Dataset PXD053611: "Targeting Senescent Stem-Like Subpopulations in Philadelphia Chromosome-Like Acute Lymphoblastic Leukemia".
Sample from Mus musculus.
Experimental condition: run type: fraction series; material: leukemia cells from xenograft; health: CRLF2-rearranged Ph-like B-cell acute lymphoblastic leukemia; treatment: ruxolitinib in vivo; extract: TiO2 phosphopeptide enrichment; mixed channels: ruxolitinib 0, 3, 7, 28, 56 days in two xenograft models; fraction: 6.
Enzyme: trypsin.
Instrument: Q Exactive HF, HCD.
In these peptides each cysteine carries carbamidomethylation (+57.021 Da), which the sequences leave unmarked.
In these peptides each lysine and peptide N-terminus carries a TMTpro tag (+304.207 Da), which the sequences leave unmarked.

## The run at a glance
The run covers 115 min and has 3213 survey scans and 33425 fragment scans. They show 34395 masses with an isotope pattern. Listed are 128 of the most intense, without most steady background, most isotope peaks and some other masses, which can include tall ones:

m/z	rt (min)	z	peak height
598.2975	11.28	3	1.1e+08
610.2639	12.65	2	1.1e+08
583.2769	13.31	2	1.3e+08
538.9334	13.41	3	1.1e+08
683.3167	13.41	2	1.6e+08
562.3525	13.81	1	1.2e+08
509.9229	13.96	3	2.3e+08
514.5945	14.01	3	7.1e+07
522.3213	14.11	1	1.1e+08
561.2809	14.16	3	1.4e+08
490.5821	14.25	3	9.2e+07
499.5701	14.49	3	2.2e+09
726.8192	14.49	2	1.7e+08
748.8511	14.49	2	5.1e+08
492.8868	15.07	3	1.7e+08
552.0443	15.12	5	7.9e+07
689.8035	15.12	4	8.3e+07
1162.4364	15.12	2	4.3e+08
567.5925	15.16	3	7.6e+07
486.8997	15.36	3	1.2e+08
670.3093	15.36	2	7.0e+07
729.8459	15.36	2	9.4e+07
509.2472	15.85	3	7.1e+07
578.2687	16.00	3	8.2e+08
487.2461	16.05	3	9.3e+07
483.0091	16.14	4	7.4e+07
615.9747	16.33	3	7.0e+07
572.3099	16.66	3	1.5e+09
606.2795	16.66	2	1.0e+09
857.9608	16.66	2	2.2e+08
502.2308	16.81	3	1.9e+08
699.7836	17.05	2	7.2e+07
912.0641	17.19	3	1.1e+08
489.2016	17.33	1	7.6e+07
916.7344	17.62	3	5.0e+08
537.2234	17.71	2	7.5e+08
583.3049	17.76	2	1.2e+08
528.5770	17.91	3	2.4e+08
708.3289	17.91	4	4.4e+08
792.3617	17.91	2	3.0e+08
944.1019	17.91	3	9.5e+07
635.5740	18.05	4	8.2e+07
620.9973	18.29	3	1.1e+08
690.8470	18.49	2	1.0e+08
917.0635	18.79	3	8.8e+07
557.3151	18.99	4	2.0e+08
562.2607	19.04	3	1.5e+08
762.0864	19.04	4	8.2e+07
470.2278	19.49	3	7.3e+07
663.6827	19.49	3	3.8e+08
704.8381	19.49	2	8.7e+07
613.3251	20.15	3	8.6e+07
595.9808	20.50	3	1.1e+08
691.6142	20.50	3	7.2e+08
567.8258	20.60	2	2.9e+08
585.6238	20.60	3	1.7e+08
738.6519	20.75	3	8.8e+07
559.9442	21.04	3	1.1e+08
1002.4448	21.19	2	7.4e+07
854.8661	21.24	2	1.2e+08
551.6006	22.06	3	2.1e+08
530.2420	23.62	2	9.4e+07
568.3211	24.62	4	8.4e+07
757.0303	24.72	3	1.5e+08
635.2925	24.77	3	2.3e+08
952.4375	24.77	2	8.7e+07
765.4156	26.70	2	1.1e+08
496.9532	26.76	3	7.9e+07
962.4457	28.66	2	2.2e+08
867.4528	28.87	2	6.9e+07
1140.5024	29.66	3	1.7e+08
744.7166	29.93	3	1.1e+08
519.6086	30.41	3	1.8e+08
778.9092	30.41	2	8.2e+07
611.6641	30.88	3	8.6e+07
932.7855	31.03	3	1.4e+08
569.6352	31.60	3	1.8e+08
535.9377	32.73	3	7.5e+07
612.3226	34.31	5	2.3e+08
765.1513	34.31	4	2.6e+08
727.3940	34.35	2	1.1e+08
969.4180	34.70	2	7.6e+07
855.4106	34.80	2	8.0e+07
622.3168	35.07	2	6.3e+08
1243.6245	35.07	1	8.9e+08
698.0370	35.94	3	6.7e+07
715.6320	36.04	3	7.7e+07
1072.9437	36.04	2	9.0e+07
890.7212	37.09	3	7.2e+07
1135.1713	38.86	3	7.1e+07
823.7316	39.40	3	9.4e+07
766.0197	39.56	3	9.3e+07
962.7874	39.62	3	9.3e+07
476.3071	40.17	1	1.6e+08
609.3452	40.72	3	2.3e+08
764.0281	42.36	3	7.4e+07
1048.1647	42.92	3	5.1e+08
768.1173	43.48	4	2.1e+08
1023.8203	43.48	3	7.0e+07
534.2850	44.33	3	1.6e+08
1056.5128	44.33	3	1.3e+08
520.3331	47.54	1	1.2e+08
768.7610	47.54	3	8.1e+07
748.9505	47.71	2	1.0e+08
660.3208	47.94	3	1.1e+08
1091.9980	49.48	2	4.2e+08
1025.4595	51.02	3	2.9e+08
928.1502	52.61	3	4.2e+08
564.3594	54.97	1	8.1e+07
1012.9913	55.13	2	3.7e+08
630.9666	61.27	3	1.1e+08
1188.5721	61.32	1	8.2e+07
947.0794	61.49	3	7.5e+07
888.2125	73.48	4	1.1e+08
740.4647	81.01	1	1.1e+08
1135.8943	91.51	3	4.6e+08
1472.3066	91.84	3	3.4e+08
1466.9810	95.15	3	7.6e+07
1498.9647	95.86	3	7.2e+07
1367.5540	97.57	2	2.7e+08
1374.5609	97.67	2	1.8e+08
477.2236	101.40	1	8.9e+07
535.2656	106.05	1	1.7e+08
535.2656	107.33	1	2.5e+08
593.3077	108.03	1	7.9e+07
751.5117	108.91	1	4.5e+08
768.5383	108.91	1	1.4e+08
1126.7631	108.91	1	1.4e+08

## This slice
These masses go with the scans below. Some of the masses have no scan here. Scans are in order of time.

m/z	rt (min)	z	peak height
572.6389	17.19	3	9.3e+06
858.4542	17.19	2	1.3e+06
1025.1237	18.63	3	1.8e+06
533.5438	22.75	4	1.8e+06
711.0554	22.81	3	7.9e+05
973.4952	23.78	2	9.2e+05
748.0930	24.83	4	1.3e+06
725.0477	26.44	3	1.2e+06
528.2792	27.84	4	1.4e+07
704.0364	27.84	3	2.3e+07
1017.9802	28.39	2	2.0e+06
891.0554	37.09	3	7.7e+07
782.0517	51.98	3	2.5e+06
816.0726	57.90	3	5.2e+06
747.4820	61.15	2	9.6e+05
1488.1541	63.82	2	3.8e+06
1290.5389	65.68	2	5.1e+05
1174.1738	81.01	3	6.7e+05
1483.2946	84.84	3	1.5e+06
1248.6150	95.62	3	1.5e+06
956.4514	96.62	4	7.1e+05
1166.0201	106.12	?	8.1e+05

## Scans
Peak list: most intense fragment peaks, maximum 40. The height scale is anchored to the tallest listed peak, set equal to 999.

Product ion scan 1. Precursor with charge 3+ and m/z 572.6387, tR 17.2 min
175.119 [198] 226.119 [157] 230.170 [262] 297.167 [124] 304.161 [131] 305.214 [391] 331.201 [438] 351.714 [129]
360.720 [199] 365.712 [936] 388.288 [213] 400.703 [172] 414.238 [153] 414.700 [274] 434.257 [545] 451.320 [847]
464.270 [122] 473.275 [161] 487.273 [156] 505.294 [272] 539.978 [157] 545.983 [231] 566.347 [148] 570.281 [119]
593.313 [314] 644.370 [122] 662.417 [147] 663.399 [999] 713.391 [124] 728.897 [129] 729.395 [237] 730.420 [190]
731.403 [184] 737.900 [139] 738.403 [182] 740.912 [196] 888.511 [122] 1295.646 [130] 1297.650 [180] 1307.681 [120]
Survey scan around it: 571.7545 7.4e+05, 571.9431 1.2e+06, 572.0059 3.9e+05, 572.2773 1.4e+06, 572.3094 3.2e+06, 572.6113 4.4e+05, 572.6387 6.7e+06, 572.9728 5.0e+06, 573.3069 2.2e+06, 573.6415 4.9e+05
Labelled peaks:
y1 175.119
b1 434.257
b2 505.294
b3²⁺ 331.201
b3-NH3 644.370
intact tag 305.214
Candidate: EARLS[Phospho]S[Phospho]KR via the M+1 peak
Conf.: probable
Not ruled out: none

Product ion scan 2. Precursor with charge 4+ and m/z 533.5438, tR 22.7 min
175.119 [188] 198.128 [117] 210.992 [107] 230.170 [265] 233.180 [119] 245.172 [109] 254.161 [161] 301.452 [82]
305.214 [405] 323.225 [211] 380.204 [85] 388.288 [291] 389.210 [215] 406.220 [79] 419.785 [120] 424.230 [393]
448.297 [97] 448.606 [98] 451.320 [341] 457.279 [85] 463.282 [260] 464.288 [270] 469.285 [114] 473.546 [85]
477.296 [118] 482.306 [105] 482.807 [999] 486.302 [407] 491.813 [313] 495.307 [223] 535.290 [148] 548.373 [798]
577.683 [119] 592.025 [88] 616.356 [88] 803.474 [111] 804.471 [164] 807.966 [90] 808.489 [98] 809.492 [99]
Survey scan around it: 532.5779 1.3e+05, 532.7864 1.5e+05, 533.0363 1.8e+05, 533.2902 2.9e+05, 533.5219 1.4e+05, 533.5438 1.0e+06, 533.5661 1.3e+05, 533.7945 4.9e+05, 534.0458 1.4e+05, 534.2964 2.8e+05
Labelled peaks:
y1 451.320
y2 548.373
y6²⁺ 535.290
b2²⁺ 419.785
b3²⁺ 448.297
y6-H3PO4²⁺ 486.302
b4-H3PO4²⁺ 482.807
intact tag 305.214
Candidate: TKGS[Phospho]PRTS[Phospho]PK
Conf.: probable
Not ruled out: TKGS[Phospho]PRT[Phospho]SPK, outside chance
The site of the modification is ambiguous.

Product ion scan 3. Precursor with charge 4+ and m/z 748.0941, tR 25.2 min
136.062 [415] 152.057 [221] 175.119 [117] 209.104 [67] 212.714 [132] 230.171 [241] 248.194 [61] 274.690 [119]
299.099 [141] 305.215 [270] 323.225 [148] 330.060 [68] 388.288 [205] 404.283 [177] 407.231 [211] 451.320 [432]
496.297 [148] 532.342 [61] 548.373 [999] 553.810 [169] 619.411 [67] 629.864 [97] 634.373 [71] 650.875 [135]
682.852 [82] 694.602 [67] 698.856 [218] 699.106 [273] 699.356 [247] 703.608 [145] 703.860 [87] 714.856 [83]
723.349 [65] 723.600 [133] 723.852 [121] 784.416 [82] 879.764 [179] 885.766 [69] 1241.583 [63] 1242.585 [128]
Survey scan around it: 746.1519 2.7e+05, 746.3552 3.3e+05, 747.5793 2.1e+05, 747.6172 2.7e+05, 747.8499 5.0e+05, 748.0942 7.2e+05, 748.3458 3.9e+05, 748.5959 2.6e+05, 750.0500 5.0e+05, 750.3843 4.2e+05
Labelled peaks:
y1 451.320
y2 548.373
y2²⁺ 274.690
y6²⁺ 496.297
y7²⁺ 553.810
y9²⁺ 682.852
b1 404.283
b2 532.342
precursor-H3PO4⁴⁺ 723.349
intact tag 305.215
precursor-H3PO4⁴⁺ iso1 723.600
precursor-H3PO4⁴⁺ iso2 723.852
Candidate: VQS[Phospho]QEETRS[Phospho]DEEDRASEPK via the M+1 peak
Conf.: uncertain
Not ruled out: VQS[Phospho]QEET[Phospho]RSDEEDRASEPK via the M+1 peak, outside chance; VQSQEET[Phospho]RS[Phospho]DEEDRASEPK via the M+1 peak, outside chance
The site of the modification is ambiguous.

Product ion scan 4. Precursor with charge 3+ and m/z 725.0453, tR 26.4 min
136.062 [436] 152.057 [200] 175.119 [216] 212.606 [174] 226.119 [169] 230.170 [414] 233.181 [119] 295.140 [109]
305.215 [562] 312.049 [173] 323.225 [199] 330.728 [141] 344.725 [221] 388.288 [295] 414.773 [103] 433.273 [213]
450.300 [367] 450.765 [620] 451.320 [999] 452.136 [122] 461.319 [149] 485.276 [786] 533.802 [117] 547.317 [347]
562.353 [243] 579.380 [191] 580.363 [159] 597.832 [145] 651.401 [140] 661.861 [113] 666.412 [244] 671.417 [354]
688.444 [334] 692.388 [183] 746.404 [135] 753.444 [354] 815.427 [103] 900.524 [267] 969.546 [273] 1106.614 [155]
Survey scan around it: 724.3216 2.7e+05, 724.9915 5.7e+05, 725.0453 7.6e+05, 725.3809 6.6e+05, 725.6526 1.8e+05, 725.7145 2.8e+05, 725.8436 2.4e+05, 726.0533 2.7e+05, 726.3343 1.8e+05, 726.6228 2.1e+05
Labelled peaks:
y1 451.320
y2 579.380
y3 666.412
y4 753.444
y7 1106.614
b1 461.319
b3 688.444
b3²⁺ 344.725
b5 900.524
b5²⁺ 450.765
y2-NH3 562.353
b3-NH3 671.417
b6-H3PO4 969.546
b6-H3PO4²⁺ 485.276
b7-H3PO4²⁺ 533.802
b8-H3PO4²⁺ 597.832
b9-H3PO4²⁺ 661.861
precursor-H3PO4³⁺ 692.388
int PQ 226.119
intact tag 305.215
Candidate: RLNPDS[Phospho]PQQSSQK
Conf.: secure
Not ruled out: none

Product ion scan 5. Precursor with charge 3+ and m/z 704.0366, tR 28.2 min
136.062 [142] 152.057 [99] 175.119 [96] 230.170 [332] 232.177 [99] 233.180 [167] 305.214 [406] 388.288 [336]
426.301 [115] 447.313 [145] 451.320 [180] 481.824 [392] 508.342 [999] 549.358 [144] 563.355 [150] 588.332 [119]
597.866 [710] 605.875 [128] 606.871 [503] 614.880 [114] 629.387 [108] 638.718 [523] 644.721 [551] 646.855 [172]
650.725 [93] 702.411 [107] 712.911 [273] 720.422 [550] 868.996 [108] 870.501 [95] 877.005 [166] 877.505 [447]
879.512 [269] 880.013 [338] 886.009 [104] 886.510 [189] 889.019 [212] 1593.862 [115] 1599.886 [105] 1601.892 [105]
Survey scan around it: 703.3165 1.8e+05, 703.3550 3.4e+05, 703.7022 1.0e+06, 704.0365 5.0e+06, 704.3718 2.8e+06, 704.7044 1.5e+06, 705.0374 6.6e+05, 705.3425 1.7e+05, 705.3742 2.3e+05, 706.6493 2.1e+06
Labelled peaks:
y1 451.320
y2 508.342
y4 720.422
b2²⁺ 447.313
y4-H2O 702.411
b3-H3PO4²⁺ 481.824
b4-H3PO4²⁺ 563.355
b5-H3PO4²⁺ 646.855
intact tag 305.214
Candidate: KRS[Phospho]YS[Phospho]PDGK
Conf.: secure
Not ruled out: none

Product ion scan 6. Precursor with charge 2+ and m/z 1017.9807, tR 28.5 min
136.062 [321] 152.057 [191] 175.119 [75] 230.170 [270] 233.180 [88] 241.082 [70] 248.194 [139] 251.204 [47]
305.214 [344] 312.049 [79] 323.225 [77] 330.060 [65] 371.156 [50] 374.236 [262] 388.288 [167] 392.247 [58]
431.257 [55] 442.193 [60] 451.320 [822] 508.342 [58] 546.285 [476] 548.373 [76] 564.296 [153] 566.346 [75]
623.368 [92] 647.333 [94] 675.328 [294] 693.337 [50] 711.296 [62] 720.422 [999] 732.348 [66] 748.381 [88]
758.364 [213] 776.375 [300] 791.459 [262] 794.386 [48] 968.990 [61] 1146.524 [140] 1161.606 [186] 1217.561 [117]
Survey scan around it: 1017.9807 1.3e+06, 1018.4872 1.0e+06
Labelled peaks:
y1 451.320
y2 566.346
y3 623.368
y4 720.422
y5 791.459
y9 1161.606
b1 392.247
b3 564.296
b4 693.337
b2-H2O 431.257
b3-H2O 546.285
b4-H2O 675.328
b5-H3PO4 776.375
b9-H3PO4 1146.524
b10-H3PO4 1217.561
precursor-H3PO4²⁺ 968.990
int PGSE 371.156
int PGSEA 442.193
intact tag 305.214
Candidate: SGDET[Phospho]PGSEAPGDK
Conf.: probable
Not ruled out: S[Phospho]GDETPGSEAPGDK, outside chance; SGDETPGS[Phospho]EAPGDK, outside chance
The site of the modification is ambiguous.

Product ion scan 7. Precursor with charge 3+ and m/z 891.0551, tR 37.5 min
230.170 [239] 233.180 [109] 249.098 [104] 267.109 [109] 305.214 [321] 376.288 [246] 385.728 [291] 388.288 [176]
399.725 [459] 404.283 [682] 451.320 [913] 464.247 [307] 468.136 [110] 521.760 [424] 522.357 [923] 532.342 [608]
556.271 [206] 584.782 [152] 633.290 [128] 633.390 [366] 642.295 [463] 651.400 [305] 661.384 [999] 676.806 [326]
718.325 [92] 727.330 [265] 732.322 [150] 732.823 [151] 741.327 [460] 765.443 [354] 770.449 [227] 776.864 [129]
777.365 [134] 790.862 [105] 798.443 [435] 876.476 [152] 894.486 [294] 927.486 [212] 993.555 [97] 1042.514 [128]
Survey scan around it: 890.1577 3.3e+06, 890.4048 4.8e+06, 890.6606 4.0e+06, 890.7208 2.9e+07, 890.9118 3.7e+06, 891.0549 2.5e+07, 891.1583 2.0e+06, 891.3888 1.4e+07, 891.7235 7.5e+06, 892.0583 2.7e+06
Labelled peaks:
y1 451.320
b4 798.443
b4²⁺ 399.725
b5-NH3 894.486
a4 770.449
intact tag 305.214
Candidate: HLDQIM[Oxidation]MCS[Phospho]MY[Phospho]GICK
Conf.: outside chance
Not ruled out: HLDQIMM[Oxidation]CS[Phospho]MY[Phospho]GICK, outside chance; HLDQIMMCS[Phospho]M[Oxidation]Y[Phospho]GICK, outside chance
The site of the modification is ambiguous.

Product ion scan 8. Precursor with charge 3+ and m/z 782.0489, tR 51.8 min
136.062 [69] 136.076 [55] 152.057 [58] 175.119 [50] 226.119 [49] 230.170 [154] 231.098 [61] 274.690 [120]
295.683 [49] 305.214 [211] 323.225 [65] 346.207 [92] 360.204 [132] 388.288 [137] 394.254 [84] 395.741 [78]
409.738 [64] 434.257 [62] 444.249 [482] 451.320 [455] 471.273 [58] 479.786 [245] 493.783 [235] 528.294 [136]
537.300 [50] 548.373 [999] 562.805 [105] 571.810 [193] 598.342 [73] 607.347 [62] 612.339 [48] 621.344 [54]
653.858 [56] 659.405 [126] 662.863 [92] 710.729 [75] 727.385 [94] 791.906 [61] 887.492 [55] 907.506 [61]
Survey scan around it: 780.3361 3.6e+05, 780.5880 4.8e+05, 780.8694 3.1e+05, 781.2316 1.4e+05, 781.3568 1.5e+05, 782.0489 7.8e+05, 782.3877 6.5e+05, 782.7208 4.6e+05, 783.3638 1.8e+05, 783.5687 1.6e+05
Labelled peaks:
y1 451.320
y2 548.373
y2²⁺ 274.690
y5 907.506
b1 434.257
b2²⁺ 295.683
b3²⁺ 360.204
b4²⁺ 409.738
y3-H2O 659.405
b5-H3PO4 887.492
b5-H3PO4²⁺ 444.249
b6-H3PO4²⁺ 493.783
b7-H3PO4²⁺ 537.300
int TE 231.098
intact tag 305.214
Candidate: EREVS[Phospho]VSS[Phospho]VTEEPK
Conf.: favoured
Not ruled out: EREVS[Phospho]VS[Phospho]SVTEEPK, outside chance; EREVS[Phospho]VSSVT[Phospho]EEPK, outside chance
The site of the modification is ambiguous.

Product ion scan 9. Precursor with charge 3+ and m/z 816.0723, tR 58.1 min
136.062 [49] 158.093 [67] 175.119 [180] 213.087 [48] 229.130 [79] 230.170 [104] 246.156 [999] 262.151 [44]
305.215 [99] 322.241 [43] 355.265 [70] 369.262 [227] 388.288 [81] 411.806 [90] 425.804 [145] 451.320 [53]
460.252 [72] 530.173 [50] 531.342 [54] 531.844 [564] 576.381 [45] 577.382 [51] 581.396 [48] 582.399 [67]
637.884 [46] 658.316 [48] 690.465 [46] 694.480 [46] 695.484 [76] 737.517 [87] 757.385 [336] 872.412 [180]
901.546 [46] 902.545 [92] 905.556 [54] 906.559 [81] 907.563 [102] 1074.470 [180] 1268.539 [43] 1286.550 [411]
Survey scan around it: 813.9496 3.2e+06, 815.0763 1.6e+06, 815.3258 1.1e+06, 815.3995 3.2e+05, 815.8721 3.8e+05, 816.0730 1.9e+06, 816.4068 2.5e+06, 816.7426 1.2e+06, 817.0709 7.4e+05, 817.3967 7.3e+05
Labelled peaks:
y1 175.119
y2 246.156
y4 460.252
b1 737.517
b1²⁺ 369.262
b2²⁺ 425.804
b4²⁺ 531.844
b6²⁺ 637.884
y1-NH3 158.093
y2-NH3 229.130
y6-H3PO4 658.316
y7-H3PO4 757.385
y8-H3PO4 872.412
y10-H3PO4 1074.470
y12-H3PO4 1286.550
int PD 213.087
int PDSDD 530.173
intact tag 305.215
Candidate: KIPDPDSDDVS[Phospho]EVDAR
Conf.: secure
Not ruled out: none

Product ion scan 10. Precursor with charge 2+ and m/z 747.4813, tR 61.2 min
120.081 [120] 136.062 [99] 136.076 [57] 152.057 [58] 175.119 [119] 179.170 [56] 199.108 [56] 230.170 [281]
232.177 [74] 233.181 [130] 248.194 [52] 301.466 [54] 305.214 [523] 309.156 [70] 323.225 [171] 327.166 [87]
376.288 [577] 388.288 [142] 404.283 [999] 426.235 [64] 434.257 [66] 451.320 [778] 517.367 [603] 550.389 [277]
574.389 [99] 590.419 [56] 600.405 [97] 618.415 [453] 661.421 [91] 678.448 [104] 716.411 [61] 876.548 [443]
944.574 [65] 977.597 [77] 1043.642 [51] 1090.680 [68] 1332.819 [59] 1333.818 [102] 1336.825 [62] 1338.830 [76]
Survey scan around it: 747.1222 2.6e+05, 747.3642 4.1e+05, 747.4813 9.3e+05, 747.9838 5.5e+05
Labelled peaks:
y1 451.320
y3 678.448
y6 977.597
y7 1090.680
b1 404.283
b2 517.367
b3 574.389
b7 1043.642
y3-NH3 661.421
a1 376.288
intact tag 305.214
Candidate: VLGLELNK
Conf.: probable
Not ruled out: none

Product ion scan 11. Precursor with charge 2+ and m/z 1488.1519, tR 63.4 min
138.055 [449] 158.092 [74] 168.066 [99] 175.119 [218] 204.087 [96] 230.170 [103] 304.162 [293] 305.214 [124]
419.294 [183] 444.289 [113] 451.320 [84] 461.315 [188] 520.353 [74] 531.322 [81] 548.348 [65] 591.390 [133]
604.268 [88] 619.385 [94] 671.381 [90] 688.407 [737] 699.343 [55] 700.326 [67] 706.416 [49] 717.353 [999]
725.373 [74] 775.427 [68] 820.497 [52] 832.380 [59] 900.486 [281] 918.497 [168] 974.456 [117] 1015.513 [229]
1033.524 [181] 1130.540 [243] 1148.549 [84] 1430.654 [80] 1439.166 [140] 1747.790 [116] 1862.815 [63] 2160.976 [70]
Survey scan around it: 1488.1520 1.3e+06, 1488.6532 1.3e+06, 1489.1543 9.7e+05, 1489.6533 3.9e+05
Labelled peaks:
y1 175.119
y2 304.162
y5 604.268
y6 717.353
y7 832.380
y9 974.456
y16 1747.790
y17 1862.815
b1 461.315
b2 548.348
b3 619.385
y1-NH3 158.092
y6-H2O 699.343
y6-NH3 700.326
b2-NH3 531.322
b4-H3PO4 688.407
b6-H3PO4 900.486
b7-H3PO4 1015.513
b8-H3PO4 1130.540
b18-H3PO4 2160.976
a2 520.353
a3 591.390
precursor-H3PO4²⁺ 1439.166
intact tag 305.214
Candidate: RSAS[Phospho]PDDDLGSSNWEAADLGNEER
Conf.: uncertain
Not ruled out: RSASPDDDLGS[Phospho]SNWEAADLGNEER, outside chance; RSASPDDDLGSS[Phospho]NWEAADLGNEER, outside chance
The site of the modification is ambiguous.

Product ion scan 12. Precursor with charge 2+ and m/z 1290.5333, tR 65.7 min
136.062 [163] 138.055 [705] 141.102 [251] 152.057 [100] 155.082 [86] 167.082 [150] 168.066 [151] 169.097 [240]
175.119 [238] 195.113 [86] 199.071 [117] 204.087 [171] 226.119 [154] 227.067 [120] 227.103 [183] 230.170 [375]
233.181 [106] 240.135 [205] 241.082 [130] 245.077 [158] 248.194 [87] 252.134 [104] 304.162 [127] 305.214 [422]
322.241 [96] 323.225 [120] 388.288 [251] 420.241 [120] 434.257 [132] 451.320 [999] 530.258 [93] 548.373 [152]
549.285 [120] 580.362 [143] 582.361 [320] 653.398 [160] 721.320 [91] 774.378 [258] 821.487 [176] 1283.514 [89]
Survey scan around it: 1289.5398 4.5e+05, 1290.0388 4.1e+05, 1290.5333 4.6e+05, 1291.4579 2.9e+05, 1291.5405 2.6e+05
Labelled peaks:
y1 175.119
y2 304.162
y4 530.258
y6 774.378
b1 434.257
b2 549.285
intact tag 305.214
Candidate: EDN[Deamidated]S[Phospho]SEEEEEIEPFPEER via the M+1 peak
Conf.: uncertain
Not ruled out: EDNS[Phospho]SEEEEEIEPFPEER via the M+2 peak, outside chance; EDNSS[Phospho]EEEEEIEPFPEER via the M+2 peak, outside chance

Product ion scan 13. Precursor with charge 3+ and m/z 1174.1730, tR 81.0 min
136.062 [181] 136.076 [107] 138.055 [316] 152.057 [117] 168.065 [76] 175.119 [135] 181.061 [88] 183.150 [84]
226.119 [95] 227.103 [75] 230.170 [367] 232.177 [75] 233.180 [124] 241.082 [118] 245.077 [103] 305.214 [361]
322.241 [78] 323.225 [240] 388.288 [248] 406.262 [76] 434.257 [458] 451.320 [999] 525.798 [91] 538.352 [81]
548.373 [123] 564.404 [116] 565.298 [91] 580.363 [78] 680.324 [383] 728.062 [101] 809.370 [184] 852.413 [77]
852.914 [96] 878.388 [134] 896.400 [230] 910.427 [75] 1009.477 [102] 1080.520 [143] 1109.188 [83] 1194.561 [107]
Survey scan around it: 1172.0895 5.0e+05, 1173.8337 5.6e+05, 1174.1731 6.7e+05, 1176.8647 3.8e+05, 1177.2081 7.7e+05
Labelled peaks:
y1 451.320
y6²⁺ 525.798
b1 434.257
b2 565.298
b3 680.324
b4 809.370
b5 896.400
b6 1009.477
b7 1080.520
b8 1194.561
y11-H3PO4²⁺ 852.413
b5-H2O 878.388
a1 406.262
int DE 245.077
Imm-Y 136.076
intact tag 305.214
y11-H3PO4²⁺ iso1 852.914
Candidate: EMDESLANLS[Phospho]EDEYYS[Phospho]EEERNAK via the M+1 peak
Conf.: uncertain
Not ruled out: EMDESLANLS[Phospho]EDEYY[Phospho]SEEERNAK via the M+1 peak, outside chance; EMDESLANLS[Phospho]EDEY[Phospho]YSEEERNAK via the M+1 peak, outside chance; EMDESLANLSEDEYY[Phospho]S[Phospho]EEERNAK via the M+1 peak, outside chance
The site of the modification is ambiguous.

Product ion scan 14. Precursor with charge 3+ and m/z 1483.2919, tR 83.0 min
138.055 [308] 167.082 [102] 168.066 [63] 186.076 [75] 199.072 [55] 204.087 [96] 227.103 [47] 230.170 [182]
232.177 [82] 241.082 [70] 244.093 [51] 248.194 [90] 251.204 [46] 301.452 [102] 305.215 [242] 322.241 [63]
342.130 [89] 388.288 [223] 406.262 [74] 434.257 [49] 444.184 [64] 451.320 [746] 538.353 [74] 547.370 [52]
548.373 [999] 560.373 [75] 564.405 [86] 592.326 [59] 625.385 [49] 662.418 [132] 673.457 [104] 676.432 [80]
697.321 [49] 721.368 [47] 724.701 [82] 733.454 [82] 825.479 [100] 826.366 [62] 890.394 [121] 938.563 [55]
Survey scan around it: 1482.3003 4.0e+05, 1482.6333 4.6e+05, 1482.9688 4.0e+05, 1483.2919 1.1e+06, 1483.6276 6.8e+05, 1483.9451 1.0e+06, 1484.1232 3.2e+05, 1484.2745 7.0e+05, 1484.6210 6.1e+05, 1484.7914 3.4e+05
Labelled peaks:
y1 451.320
y2 548.373
y3 662.418
y4 825.479
y5 938.563
b1 406.262
b3 592.326
b4 721.368
b9²⁺ 697.321
b11²⁺ 826.366
b12²⁺ 890.394
int EN 244.093
intact tag 305.215
Candidate: TGEEREEEEEEQIS[Phospho]ES[Phospho]ES[Phospho]EDEENEIIYNPK
Conf.: favoured
Not ruled out: none

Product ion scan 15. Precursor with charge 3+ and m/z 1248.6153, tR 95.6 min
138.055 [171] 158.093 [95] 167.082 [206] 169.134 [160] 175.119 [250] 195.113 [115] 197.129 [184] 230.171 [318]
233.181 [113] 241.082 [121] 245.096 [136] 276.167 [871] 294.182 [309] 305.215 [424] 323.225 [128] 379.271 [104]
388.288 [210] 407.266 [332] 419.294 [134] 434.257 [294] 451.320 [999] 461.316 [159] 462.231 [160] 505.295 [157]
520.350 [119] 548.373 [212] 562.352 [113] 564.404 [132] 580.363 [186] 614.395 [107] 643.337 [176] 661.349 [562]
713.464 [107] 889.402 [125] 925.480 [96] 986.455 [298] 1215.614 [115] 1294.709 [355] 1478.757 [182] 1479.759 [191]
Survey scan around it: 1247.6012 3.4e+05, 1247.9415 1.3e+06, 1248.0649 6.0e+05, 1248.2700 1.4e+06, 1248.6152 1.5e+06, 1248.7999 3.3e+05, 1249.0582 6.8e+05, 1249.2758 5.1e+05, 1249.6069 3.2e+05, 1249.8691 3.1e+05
Labelled peaks:
y1 451.320
y2 580.363
y5 925.480
b1 461.316
b10 1294.709
y2-H2O 562.352
b3-NH3 614.395
b4-NH3 713.464
b12-H3PO4 1478.757
intact tag 305.215
b12-H3PO4 iso1 1479.759
Candidate: RGLVAAYSGDS[Phospho]DNEEELVERLESEEEK via the M+2 peak
Conf.: uncertain
Not ruled out: none

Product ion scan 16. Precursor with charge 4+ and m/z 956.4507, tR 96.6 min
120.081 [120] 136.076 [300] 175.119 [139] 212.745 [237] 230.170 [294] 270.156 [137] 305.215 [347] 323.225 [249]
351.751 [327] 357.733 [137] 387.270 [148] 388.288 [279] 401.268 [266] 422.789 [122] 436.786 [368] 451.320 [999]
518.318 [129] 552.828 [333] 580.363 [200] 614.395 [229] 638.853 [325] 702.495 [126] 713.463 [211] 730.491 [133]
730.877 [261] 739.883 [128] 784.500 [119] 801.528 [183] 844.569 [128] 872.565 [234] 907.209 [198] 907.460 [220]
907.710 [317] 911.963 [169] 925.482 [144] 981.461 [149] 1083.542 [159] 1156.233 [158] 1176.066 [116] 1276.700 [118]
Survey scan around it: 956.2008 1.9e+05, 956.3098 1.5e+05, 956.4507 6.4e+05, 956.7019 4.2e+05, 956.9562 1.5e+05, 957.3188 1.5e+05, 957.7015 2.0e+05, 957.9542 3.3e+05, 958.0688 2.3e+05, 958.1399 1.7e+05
Labelled peaks:
y1 451.320
y2 580.363
y5 925.482
y15²⁺ 1083.542
b4 730.491
b5 801.528
b5²⁺ 401.268
b6 872.565
b6²⁺ 436.786
b7²⁺ 518.318
b3-NH3 614.395
b4-NH3 713.463
b5-NH3 784.500
b8-H3PO4²⁺ 552.828
b10-H3PO4 1276.700
b10-H3PO4²⁺ 638.853
a4 702.495
a6 844.569
Imm-Y 136.076
intact tag 305.215
Candidate: RGLVAAYS[Phospho]GDS[Phospho]DNEEELVERLESEEEK via the M+1 peak
Conf.: uncertain
Not ruled out: RGLVAAYS[Phospho]GDSDNEEELVERLES[Phospho]EEEK via the M+1 peak, uncertain
The site of the modification is ambiguous.

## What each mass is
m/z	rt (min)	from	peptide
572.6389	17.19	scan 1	EARLS[Phospho]S[Phospho]KR via the M+1 peak
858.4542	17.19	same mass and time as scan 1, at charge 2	EARLS[Phospho]S[Phospho]KR via the M+1 peak
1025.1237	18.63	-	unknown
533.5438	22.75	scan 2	TKGS[Phospho]PRTS[Phospho]PK (site uncertain)
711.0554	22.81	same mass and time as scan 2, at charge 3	TKGS[Phospho]PRTS[Phospho]PK (site uncertain)
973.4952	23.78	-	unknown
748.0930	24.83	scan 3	VQS[Phospho]QEETRS[Phospho]DEEDRASEPK via the M+1 peak (site uncertain)
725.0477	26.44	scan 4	RLNPDS[Phospho]PQQSSQK
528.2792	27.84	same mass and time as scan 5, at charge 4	KRS[Phospho]YS[Phospho]PDGK
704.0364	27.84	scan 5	KRS[Phospho]YS[Phospho]PDGK
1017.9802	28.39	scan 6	SGDET[Phospho]PGSEAPGDK (site uncertain)
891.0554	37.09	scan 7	HLDQIM[Oxidation]MCS[Phospho]MY[Phospho]GICK (only a guess)
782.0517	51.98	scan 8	EREVS[Phospho]VSS[Phospho]VTEEPK (site uncertain)
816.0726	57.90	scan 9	KIPDPDSDDVS[Phospho]EVDAR
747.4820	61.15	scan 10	VLGLELNK
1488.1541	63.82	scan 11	RSAS[Phospho]PDDDLGSSNWEAADLGNEER (site uncertain)
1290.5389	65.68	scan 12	EDN[Deamidated]S[Phospho]SEEEEEIEPFPEER via the M+1 peak (uncertain)
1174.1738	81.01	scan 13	EMDESLANLS[Phospho]EDEYYS[Phospho]EEERNAK via the M+1 peak (site uncertain)
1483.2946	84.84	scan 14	TGEEREEEEEEQIS[Phospho]ES[Phospho]ES[Phospho]EDEENEIIYNPK (uncertain)
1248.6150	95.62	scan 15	RGLVAAYSGDS[Phospho]DNEEELVERLESEEEK via the M+2 peak (uncertain)
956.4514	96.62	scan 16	RGLVAAYS[Phospho]GDS[Phospho]DNEEELVERLESEEEK via the M+1 peak (site uncertain)
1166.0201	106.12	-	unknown